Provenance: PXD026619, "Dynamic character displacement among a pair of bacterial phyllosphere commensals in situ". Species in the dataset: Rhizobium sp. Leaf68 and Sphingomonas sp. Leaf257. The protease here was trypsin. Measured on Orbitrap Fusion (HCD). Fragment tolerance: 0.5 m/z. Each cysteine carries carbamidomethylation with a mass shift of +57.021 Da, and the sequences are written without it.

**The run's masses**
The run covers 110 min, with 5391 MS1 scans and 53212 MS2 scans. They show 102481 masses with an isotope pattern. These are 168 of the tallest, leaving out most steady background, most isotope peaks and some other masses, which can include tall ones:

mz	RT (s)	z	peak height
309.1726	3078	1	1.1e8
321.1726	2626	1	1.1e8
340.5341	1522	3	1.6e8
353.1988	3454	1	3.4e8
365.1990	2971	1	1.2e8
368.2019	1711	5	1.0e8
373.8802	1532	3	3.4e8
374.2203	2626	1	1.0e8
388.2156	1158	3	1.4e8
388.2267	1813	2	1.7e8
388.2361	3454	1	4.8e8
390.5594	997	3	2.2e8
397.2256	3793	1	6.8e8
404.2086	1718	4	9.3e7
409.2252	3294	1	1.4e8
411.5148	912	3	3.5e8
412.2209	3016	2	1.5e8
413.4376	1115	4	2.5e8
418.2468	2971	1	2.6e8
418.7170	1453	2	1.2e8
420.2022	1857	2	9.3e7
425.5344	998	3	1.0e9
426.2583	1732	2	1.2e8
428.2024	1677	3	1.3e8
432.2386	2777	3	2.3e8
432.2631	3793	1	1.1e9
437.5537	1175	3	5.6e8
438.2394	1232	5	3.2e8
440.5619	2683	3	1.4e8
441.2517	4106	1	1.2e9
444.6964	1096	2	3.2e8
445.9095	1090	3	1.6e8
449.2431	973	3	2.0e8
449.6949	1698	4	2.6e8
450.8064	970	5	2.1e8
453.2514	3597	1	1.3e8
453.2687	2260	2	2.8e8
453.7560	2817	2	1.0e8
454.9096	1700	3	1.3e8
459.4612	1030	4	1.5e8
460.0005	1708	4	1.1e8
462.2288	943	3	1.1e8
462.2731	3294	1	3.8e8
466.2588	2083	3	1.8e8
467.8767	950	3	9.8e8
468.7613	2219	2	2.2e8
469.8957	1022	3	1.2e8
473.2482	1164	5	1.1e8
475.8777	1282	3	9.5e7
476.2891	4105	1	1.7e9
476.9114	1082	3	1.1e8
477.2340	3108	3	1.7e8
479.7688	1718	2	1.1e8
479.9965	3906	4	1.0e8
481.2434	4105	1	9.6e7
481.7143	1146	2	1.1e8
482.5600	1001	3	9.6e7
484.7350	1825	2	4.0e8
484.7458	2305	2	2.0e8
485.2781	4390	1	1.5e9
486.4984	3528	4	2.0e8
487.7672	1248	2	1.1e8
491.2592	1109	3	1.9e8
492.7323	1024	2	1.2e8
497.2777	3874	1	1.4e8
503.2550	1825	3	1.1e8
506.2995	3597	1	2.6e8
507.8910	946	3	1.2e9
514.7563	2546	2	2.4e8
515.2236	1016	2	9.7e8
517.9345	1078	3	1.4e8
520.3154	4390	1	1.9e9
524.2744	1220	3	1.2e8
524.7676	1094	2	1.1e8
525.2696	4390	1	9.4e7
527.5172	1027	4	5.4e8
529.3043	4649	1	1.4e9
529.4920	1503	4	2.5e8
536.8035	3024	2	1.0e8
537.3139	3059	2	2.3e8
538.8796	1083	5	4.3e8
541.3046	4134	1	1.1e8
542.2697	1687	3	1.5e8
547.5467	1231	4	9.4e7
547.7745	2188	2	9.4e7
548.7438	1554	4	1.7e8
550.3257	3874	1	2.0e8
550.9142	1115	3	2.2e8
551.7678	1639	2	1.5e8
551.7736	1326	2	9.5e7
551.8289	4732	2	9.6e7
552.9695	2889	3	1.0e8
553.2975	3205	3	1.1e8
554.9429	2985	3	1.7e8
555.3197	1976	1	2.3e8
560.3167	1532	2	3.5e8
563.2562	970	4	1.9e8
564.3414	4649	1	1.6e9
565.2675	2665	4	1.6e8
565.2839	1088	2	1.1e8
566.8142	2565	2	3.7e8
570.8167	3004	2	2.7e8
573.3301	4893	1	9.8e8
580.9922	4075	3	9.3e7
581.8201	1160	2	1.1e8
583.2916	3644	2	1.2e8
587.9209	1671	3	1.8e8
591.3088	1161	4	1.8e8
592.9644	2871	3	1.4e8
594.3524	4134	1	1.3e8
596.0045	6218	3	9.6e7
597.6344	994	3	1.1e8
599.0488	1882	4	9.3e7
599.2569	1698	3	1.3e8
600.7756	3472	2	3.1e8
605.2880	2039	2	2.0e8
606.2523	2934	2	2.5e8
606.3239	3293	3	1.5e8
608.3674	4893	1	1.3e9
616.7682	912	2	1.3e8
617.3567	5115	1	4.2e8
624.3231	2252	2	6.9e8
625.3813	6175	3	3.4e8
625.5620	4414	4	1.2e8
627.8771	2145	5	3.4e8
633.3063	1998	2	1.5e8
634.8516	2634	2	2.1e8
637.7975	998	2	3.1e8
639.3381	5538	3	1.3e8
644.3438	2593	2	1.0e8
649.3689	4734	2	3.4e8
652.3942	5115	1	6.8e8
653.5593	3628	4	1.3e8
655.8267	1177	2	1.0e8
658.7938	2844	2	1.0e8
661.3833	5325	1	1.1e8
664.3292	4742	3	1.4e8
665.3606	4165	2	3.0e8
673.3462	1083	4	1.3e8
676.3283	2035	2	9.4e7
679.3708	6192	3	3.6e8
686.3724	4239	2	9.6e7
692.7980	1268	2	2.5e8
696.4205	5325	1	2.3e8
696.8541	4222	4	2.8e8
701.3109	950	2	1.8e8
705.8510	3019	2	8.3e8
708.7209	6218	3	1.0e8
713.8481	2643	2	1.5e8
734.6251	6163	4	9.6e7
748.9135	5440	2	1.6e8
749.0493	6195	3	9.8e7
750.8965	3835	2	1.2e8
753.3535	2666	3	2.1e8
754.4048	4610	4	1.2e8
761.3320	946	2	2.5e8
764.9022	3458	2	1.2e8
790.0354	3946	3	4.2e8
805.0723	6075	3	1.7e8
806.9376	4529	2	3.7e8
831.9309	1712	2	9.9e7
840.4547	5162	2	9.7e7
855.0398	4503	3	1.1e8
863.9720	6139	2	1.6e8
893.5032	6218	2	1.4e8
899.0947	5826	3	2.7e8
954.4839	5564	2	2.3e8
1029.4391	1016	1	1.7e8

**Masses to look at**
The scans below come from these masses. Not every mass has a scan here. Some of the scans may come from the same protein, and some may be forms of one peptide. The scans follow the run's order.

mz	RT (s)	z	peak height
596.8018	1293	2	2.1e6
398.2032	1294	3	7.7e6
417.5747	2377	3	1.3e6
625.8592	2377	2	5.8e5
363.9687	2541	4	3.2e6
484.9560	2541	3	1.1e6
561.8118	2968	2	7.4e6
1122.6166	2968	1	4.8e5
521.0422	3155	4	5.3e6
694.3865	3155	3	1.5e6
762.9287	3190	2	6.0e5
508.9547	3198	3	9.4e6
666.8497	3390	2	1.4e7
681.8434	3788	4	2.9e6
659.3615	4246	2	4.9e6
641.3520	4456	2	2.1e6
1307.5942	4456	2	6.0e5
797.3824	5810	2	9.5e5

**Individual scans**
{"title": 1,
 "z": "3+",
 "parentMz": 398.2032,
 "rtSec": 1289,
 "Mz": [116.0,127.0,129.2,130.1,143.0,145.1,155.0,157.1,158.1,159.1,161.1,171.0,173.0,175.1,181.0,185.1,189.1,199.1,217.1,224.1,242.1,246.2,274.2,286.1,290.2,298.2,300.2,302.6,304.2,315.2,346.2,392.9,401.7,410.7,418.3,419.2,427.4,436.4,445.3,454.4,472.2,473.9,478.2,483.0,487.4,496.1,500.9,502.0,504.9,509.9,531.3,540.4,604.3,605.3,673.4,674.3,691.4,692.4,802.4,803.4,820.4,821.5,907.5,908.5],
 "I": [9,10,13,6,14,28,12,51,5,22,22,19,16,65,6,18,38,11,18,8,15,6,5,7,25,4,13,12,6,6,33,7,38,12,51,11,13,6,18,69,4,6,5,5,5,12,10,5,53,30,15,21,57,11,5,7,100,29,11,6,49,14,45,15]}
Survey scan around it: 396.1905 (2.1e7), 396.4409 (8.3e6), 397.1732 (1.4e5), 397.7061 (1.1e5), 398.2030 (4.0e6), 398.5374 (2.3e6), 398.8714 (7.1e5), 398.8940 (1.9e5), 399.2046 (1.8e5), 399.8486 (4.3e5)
Fragment ions:
ion	m/z
a2 or y1-H2O	157.1
immonium W	159.1
y1	175.1
b2	185.1
y2	290.2
y5++	346.2
y6++	410.7
y3	418.3
y3 13C	419.2
y7-H2O++	445.3
y7++	454.4
b9-H2O++	500.9
y8++	504.9
b9++	509.9
y9-H2O++	531.3
y9++	540.4
y4	604.3
y4 13C	605.3
y5-H2O	673.4
y5-NH3	674.3
y5	691.4
y5 13C	692.4
y6-H2O	802.4
y6	820.4
y6 13C	821.5
y7	907.5
y7 13C	908.5
Rank 1: IATSESWKDR [99%]
From: Single-stranded DNA-binding protein (ssb, A0A7Y7QUK2, Sphingomonas sanguinis)

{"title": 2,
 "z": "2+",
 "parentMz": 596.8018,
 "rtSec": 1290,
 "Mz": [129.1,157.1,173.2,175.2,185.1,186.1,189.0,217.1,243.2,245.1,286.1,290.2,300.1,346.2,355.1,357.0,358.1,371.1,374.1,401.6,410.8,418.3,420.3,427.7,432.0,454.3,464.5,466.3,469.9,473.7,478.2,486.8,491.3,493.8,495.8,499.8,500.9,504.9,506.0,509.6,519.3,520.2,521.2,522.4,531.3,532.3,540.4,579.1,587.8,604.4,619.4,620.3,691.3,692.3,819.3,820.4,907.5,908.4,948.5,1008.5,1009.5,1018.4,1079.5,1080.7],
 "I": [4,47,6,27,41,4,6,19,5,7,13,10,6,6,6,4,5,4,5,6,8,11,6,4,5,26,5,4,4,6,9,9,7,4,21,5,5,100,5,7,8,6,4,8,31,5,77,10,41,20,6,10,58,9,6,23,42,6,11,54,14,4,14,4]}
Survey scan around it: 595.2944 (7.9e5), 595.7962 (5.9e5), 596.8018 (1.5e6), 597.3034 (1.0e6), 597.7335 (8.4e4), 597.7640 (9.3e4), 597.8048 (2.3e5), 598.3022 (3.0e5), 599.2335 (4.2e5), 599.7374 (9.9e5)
The same neutral mass as scan 1, in a different charge state and at about the same time. Shared peaks include scan 1's y5, y5++, y6, y6++, y7, y7++, y8++ and y9++.
Fragment ions:
ion	m/z
a2	157.1
y1	175.2
b2	185.1
b3	286.1
y2	290.2
y5++	346.2
b4-H2O	355.1
y6++	410.8
y3	418.3
y7++	454.3
y8-H2O++	495.8
y8++	504.9
y9-H2O++	531.3
y9++	540.4
parent-H2O++	587.8
y4	604.4
y5	691.3
y5 13C	692.3
y6	820.4
y7	907.5
y7 13C	908.4
y8	1008.5
y8 13C	1009.5
b9	1018.4
y9	1079.5
Rank 1: IATSESWKDR [99%]
From: Single-stranded DNA-binding protein (ssb, A0A7Y7QUK2, Sphingomonas sanguinis)

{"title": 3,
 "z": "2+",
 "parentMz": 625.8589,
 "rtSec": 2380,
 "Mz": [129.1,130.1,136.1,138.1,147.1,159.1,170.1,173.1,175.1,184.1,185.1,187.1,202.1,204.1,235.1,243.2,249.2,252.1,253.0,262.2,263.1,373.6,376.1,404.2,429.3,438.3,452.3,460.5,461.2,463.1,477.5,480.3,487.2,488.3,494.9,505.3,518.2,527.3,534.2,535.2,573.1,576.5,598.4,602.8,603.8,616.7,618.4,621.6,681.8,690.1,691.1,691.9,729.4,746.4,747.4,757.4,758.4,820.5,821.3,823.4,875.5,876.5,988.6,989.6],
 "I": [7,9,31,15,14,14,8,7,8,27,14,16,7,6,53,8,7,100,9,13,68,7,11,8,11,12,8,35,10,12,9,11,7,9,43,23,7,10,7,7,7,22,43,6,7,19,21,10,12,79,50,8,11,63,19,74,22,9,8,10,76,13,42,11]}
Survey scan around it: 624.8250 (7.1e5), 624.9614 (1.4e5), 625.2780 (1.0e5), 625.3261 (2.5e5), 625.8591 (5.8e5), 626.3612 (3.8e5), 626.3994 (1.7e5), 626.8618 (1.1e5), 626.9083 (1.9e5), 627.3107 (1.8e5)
Fragment ions:
ion	m/z
y1-H2O	129.1
y1-NH3	130.1
immonium Y	136.1
y1	147.1
a2	235.1
b2	263.1
b3	376.1
y3	404.2
y8++	438.3
y4-NH3 or b4-NH3	488.3
y9++	494.9
y4 or b4	505.3
y10++	576.5
y5	618.4
y7	746.4
y7 13C	747.4
y8	875.5
y8 13C	876.5
y9	988.6
y9 13C	989.6
Rank 1: VYIEGALTTRK [99%]
From: Single-stranded DNA-binding protein (ssb, A0A7Y7QUK2, Sphingomonas sanguinis)

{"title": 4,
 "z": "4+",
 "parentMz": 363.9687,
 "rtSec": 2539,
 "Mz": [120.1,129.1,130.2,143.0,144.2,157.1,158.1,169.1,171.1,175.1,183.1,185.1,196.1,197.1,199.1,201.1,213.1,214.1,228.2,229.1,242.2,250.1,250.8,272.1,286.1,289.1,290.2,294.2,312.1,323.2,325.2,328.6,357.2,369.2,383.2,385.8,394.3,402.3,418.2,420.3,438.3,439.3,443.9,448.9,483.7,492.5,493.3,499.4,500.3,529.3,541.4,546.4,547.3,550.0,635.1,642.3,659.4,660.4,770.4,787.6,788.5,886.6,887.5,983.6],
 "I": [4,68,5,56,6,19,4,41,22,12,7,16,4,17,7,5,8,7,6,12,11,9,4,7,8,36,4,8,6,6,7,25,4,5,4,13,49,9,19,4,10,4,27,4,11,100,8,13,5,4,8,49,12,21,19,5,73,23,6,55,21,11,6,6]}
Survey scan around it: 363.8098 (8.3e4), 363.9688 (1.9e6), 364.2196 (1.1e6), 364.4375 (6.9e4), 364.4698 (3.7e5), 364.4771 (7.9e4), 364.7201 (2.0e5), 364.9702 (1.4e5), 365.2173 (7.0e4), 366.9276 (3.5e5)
Fragment ions:
ion	m/z
a2 or y1-H2O	157.1
y1	175.1
b2	185.1
b3	242.2
y2-NH3	272.1
y2	289.1
y8+++	328.6
y6++	394.3
y3	418.2
y7++	443.9
y8++	492.5
y4-NH3	529.3
y4	546.4
y4 13C	547.3
y9++	550.0
y11++	635.1
y5-NH3	642.3
y5	659.4
y5 13C	660.4
y6-NH3	770.4
y6	787.6
y6 13C	788.5
y7	886.6
y7 13C	887.5
y8	983.6
Rank 1: IAGLDPVKLKENR [99%]
From: TonB-dependent receptor (N4G62_03900, A0ABU5LMK8, Sphingomonas sanguinis)

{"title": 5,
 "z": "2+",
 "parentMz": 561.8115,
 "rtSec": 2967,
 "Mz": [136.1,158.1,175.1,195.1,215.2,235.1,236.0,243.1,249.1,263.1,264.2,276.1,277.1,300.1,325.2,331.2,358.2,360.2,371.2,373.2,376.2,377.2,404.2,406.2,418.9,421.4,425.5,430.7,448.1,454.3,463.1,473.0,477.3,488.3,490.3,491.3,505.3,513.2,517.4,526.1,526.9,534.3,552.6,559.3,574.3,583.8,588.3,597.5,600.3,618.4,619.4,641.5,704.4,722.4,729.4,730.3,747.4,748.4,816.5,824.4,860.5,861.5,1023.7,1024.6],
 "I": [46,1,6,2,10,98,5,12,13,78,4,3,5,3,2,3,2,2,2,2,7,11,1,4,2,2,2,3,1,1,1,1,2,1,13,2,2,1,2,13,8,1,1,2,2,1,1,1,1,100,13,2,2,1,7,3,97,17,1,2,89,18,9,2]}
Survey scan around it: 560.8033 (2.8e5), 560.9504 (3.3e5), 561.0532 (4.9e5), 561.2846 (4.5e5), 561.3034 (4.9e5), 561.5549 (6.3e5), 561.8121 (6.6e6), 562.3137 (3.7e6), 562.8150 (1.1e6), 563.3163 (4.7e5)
Against scan 3, this peptide measures about 128.09 Da lighter. Recurring here: scan 3's b2 and b3. Shifted by that mass: scan 3's y3 to 276.1 (y2 here), y5 to 490.3 (y4 here), y7 to 618.4 (y6 here), y8 to 747.4 (y7 here), y9 to 860.5 (y8 here).
Fragment ions:
ion	m/z
immonium Y	136.1
y1	175.1
a2	235.1
b2	263.1
y2	276.1
y3-NH3	360.2
b3	376.2
y3	377.2
y8++	430.7
a4	477.3
y4	490.3
y4 13C	491.3
b4	505.3
y6	618.4
y6 13C	619.4
y7-H2O	729.4
y7	747.4
y7 13C	748.4
y8	860.5
y8 13C	861.5
y9	1023.7
y9 13C	1024.6
Rank 1: VYIEGALTTR [99%]
From: Single-stranded DNA-binding protein (ssb, A0A7Y7QUK2, Sphingomonas sanguinis)

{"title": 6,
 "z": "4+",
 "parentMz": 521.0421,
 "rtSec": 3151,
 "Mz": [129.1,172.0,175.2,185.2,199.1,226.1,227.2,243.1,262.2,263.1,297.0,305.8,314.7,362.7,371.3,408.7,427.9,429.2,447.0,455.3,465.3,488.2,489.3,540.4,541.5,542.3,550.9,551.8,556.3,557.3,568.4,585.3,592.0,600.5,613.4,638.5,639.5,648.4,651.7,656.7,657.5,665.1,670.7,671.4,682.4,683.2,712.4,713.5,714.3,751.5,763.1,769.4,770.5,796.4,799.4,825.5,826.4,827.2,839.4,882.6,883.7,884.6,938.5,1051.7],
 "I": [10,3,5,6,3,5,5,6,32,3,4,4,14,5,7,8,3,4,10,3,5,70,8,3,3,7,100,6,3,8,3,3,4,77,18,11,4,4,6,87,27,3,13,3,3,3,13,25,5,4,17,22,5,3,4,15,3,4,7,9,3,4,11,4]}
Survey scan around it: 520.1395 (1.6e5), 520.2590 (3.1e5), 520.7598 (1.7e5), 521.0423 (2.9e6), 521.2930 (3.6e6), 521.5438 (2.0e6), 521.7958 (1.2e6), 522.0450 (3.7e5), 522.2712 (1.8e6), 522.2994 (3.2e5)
Fragment ions:
ion	m/z
b2	129.1
y1	175.2
y2	262.2
y7++	408.7
b5	429.2
y8++	465.3
y4	488.2
y4 13C	489.3
b6-NH3	540.4
y10++	550.9
b6	557.3
y5-H2O	585.3
y11++	600.5
b7-H2O	638.5
y12++	656.7
y19+++	670.7
y13++	713.5
b8-H2O	751.5
y14++	763.1
b8	769.4
b8 13C	770.5
y7-NH3	799.4
y15++	827.2
b9	882.6
b9 13C	883.7
Rank 1: AGSVNKVILVGNLGRDPESR [99%]
From: Single-stranded DNA-binding protein (ssb, A0A7Y7QUK2, Sphingomonas sanguinis)

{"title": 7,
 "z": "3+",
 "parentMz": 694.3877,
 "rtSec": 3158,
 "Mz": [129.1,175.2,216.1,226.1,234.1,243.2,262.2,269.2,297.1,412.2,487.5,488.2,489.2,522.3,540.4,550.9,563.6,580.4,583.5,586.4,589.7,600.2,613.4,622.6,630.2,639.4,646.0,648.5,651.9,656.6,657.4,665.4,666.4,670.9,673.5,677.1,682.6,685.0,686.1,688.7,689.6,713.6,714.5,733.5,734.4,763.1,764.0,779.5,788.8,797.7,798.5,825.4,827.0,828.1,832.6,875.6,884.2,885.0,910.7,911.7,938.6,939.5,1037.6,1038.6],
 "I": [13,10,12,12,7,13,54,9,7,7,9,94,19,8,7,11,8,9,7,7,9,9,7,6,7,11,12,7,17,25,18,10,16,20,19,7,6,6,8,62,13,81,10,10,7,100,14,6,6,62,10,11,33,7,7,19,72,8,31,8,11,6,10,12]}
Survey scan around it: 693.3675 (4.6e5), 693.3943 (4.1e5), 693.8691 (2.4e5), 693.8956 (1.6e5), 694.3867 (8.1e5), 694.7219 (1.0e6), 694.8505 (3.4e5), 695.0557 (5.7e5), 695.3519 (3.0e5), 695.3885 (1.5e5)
Same neutral mass as scan 6, in a different charge state and at about the same time. Shared peaks include that scan's y2, y4, y10++, y11++, y13++, y14++, y15++ and y19+++.
Fragment ions:
ion	m/z
b2	129.1
y1	175.2
b3	216.1
y2	262.2
b4-H2O	297.1
b5-NH3	412.2
y4	488.2
y4 13C	489.2
y9++	522.3
y10++	550.9
y16+++	589.7
y11++	600.2
b7-NH3	639.4
y18+++	651.9
y19+++	670.9
parent-H2O+++	688.7
y13++	713.6
y14++	763.1
b16++	797.7
y15++	827.0
y16++	884.2
b18++	910.7
b11	1038.6
Rank 1: AGSVNKVILVGNLGRDPESR [99%]
From: Single-stranded DNA-binding protein (ssb, A0A7Y7QUK2, Sphingomonas sanguinis)

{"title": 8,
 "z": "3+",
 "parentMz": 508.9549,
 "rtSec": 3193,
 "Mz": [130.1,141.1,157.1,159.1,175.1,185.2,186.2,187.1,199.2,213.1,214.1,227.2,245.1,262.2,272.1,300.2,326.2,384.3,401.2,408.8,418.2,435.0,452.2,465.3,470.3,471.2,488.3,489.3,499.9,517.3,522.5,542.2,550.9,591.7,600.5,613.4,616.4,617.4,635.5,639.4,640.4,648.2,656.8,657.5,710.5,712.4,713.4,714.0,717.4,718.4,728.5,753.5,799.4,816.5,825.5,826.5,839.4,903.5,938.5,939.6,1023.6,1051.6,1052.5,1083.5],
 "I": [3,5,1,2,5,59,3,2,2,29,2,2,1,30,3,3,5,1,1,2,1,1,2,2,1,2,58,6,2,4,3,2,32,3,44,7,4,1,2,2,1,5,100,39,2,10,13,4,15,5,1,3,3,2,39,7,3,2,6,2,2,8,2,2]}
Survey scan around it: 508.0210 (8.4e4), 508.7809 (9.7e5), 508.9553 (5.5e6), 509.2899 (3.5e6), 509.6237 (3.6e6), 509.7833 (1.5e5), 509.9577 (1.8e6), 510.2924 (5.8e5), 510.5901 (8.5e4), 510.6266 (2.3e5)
Compared with scan 6, this peptide measures about 556.30 Da lighter. Shared peaks include that scan's y1, y2, y4, y7++, y10++, y11++, y12++ and y13++. Shifted by that mass: scan 6's b8 to 213.1 (b2 here), b9 to 326.2 (b3 here).
Fragment ions:
ion	m/z
y1	175.1
a2	185.2
b2	213.1
y2	262.2
b3	326.2
y7++	408.8
y4	488.3
y4 13C	489.3
y9++	522.5
y10++	550.9
y11++	600.5
y12++	656.8
y13++	713.4
y7-NH3	799.4
y10-NH3	1083.5
Rank 1: VILVGNLGRDPESR [99%]
From: Single-stranded DNA-binding protein (ssb, A0A7Y7QUK2, Sphingomonas sanguinis)

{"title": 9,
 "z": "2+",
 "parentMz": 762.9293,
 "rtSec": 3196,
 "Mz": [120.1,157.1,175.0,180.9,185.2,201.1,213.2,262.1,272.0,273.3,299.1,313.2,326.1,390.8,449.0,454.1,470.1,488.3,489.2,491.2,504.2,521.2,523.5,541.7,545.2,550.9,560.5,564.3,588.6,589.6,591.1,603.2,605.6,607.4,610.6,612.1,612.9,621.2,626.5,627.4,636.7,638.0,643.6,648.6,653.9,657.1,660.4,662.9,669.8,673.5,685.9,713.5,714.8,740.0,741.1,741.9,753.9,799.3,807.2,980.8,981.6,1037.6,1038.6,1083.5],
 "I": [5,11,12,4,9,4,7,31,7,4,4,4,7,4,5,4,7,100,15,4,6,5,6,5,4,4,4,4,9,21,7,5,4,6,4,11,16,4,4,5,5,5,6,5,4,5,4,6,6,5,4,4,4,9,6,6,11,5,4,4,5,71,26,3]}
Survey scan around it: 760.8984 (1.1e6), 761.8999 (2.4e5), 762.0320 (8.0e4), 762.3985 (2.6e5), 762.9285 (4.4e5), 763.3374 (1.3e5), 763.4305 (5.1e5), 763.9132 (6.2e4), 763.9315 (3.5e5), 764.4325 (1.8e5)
Same neutral mass as scan 8, in a different charge state and at about the same time. Recurring here: scan 8's b2, b3, y1, y2 and y4.
Fragment ions:
ion	m/z
y1-H2O	157.1
y1	175.0
a2	185.2
b2	213.2
y2	262.1
b3	326.1
y4-H2O	470.1
y4	488.3
y4 13C	489.2
y5	603.2
parent-H2O++	753.9
y7-NH3	799.3
b10	1037.6
b10 13C	1038.6
y10-NH3	1083.5
Rank 1: VILVGNLGRDPESR [99%]
From: Single-stranded DNA-binding protein (ssb, A0A7Y7QUK2, Sphingomonas sanguinis)

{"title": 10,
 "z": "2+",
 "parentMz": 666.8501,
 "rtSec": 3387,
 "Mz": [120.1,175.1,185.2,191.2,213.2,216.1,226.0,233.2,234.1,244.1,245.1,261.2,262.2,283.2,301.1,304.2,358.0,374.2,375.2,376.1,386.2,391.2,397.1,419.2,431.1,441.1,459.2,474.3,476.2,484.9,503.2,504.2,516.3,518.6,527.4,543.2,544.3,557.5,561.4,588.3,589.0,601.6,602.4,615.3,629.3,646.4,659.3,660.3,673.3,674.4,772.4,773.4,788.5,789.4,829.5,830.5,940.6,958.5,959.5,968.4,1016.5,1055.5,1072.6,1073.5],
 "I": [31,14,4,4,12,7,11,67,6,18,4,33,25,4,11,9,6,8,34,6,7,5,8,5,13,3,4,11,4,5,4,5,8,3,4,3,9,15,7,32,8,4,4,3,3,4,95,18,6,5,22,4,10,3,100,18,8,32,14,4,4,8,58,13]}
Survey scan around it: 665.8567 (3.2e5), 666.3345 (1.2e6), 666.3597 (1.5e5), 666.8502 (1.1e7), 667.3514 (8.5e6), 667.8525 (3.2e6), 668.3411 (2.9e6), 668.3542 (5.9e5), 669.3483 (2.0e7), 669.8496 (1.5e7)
Fragment ions:
ion	m/z
immonium F	120.1
y1	175.1
a2	233.2
b2-NH3	244.1
b2	261.2
y2	304.2
y3 or b3	375.2
y4	474.3
a4	476.2
b4	504.2
b5-H2O	543.2
b5-NH3	544.3
b5	561.4
y5	588.3
a6	646.4
y6	659.3
y6 13C	660.3
y7	772.4
y7 13C	773.4
y8	829.5
y8 13C	830.5
y9	958.5
y9 13C	959.5
y10-NH3	1055.5
y10	1072.6
y10 13C	1073.5
Rank 1: IFNEGLANVAER [99%]
From: Single-stranded DNA-binding protein (ssb, A0A7Y7QUK2, Sphingomonas sanguinis)

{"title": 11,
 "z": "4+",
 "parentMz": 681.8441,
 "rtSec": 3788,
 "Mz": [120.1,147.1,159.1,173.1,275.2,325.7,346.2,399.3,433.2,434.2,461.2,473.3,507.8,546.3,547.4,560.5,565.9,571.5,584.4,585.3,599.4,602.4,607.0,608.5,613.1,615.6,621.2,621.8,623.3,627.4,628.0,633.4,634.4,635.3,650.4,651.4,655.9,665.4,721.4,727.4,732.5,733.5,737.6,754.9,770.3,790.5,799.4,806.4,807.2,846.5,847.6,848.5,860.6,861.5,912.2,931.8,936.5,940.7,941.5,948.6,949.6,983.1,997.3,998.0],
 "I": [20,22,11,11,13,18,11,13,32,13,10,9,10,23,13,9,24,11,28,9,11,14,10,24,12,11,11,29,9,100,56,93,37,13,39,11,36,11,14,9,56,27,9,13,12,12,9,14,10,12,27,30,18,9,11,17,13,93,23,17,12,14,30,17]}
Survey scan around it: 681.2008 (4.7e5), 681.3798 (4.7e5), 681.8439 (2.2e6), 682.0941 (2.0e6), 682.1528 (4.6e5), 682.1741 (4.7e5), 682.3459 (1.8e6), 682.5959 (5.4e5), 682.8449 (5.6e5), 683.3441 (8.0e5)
Fragment ions:
ion	m/z
immonium F	120.1
y1	147.1
immonium W	159.1
y3	275.2
y4	346.2
b3	399.3
y5	433.2
y6	546.3
b5	584.4
b5 13C	585.3
b16+++ or y18+++	627.4
y7	633.4
y7 13C	634.4
y8	732.5
y8 13C	733.5
b12++	754.9
b13++	790.5
b7	846.5
b15++	912.2
b16++	940.7
b17++ or y19++	997.3
Rank 1: RLEGQFDTTWHHADQGLVSISAGAK [99%]
From: TonB-dependent receptor (N4G62_03900, A0ABU5LMK8, Sphingomonas sanguinis)

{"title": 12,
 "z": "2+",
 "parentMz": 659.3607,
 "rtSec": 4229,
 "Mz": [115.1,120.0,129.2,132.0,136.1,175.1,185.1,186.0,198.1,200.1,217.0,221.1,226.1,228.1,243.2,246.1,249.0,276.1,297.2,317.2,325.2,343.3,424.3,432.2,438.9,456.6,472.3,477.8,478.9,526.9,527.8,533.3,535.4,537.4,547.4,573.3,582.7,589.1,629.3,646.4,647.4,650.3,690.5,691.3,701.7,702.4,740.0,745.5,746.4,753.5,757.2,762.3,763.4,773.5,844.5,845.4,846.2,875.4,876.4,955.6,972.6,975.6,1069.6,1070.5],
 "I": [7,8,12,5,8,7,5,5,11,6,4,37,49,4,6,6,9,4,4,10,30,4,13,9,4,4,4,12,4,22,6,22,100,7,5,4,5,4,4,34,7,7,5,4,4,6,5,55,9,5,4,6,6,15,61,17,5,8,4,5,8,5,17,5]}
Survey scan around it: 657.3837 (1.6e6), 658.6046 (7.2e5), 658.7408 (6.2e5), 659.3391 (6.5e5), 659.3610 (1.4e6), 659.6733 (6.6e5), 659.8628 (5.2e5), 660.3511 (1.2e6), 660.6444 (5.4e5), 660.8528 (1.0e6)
Fragment ions:
ion	m/z
immonium F	120.0
y1	175.1
a2	221.1
y2-H2O	228.1
y2	246.1
b2	249.0
y3	317.2
y4	432.2
y9-H2O++	477.8
y5	533.3
y10++	535.4
b5	573.3
y6-NH3	629.3
y6	646.4
y6 13C	647.4
y7	745.5
y7 13C	746.4
y8	844.5
y8 13C	845.4
y9-NH3	955.6
y9	972.6
y10	1069.6
y10 13C	1070.5
Rank 1: TFPQVVLTDAAR [99%]
From: TonB-dependent receptor (N4G62_03900, A0ABU5LMK8, Sphingomonas sanguinis)

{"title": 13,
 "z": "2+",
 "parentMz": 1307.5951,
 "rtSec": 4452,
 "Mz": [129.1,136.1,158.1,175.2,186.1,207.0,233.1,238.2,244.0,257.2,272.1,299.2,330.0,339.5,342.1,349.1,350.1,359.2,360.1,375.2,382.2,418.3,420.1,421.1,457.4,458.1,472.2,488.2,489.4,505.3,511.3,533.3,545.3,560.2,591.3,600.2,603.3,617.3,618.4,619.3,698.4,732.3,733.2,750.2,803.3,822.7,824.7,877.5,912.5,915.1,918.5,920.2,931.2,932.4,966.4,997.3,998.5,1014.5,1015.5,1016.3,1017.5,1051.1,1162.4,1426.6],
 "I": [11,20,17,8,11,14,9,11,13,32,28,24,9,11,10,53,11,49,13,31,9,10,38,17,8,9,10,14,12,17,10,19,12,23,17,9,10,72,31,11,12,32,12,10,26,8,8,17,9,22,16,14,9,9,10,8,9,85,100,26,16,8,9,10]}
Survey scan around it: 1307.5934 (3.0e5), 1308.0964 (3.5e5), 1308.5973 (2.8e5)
Fragment ions:
ion	m/z
y1-NH3	158.1
y1	175.2
y2	272.1
y3-NH3	342.1
b3	349.1
b3 13C	350.1
y3	359.2
y3 13C	360.1
b4	420.1
a5	505.3
b5	533.3
y5	560.2
y6-NH3	600.2
y6	617.3
y6 13C	618.4
y7	732.3
y7 13C	733.2
y8 or b8-NH3	803.3
y10	1014.5
Rank 1: YANALGDDGALQYTFPNADGSNSPR [99%]
From: TonB-dependent receptor (N4G62_03900, A0ABU5LMK8, Sphingomonas sanguinis)

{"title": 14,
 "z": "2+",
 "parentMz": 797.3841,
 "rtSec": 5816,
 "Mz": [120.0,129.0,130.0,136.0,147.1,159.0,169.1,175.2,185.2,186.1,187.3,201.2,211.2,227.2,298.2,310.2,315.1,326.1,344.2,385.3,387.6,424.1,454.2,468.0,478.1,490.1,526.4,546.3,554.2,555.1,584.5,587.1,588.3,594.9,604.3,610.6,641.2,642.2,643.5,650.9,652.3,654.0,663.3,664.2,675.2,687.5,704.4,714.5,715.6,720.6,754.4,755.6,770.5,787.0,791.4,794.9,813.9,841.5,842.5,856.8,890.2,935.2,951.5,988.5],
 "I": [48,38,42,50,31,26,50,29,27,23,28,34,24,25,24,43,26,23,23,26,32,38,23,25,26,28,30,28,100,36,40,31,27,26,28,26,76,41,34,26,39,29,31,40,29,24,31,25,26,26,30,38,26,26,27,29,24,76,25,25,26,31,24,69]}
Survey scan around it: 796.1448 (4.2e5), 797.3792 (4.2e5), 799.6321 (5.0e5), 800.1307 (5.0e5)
Fragment ions:
ion	m/z
immonium F	120.0
immonium Y	136.0
y1	147.1
b2	186.1
y2	310.2
b4-H2O	326.1
b4	344.2
y4	554.2
y4 13C	555.1
y5	641.2
y5 13C	642.2
y6	754.4
y7	841.5
y7 13C	842.5
y8	988.5
Rank 1: GQGTDFFSISPFYK [99%]
From: TonB-dependent receptor (N4G62_03900, A0ABU5LMK8, Sphingomonas sanguinis)

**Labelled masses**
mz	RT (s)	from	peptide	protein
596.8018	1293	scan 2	IATSESWKDR	ssb
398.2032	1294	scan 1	IATSESWKDR	ssb
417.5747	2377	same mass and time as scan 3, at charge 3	VYIEGALTTRK	ssb
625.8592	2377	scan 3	VYIEGALTTRK	ssb
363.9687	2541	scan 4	IAGLDPVKLKENR	TonB-dependent receptor (A0ABU5LMK8)
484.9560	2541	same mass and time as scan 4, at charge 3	IAGLDPVKLKENR	TonB-dependent receptor (A0ABU5LMK8)
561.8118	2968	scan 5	VYIEGALTTR	ssb
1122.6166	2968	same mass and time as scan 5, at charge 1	VYIEGALTTR	ssb
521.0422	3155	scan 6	AGSVNKVILVGNLGRDPESR	ssb
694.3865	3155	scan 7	AGSVNKVILVGNLGRDPESR	ssb
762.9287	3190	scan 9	VILVGNLGRDPESR	ssb
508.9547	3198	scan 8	VILVGNLGRDPESR	ssb
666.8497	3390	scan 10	IFNEGLANVAER	ssb
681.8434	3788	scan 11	RLEGQFDTTWHHADQGLVSISAGAK	TonB-dependent receptor (A0ABU5LMK8)
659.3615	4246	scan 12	TFPQVVLTDAAR	TonB-dependent receptor (A0ABU5LMK8)
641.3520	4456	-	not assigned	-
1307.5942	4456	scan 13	YANALGDDGALQYTFPNADGSNSPR	TonB-dependent receptor (A0ABU5LMK8)
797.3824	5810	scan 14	GQGTDFFSISPFYK	TonB-dependent receptor (A0ABU5LMK8)

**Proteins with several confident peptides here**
- Scans 1, 2, 3, 5, 6, 7, 8, 9 and 10: 6 peptides of Single-stranded DNA-binding protein (ssb, A0A7Y7QUK2, Sphingomonas sanguinis). These scans cover residues 2-21, 34-43, 59-70 and 78-88 of its 202 residues.
- Scans 4, 11, 12, 13 and 14: 5 peptides of TonB-dependent receptor (N4G62_03900, A0ABU5LMK8, Sphingomonas sanguinis). These scans cover residues 433-444, 469-493, 500-524, 572-584 and 715-728 of its 931 residues.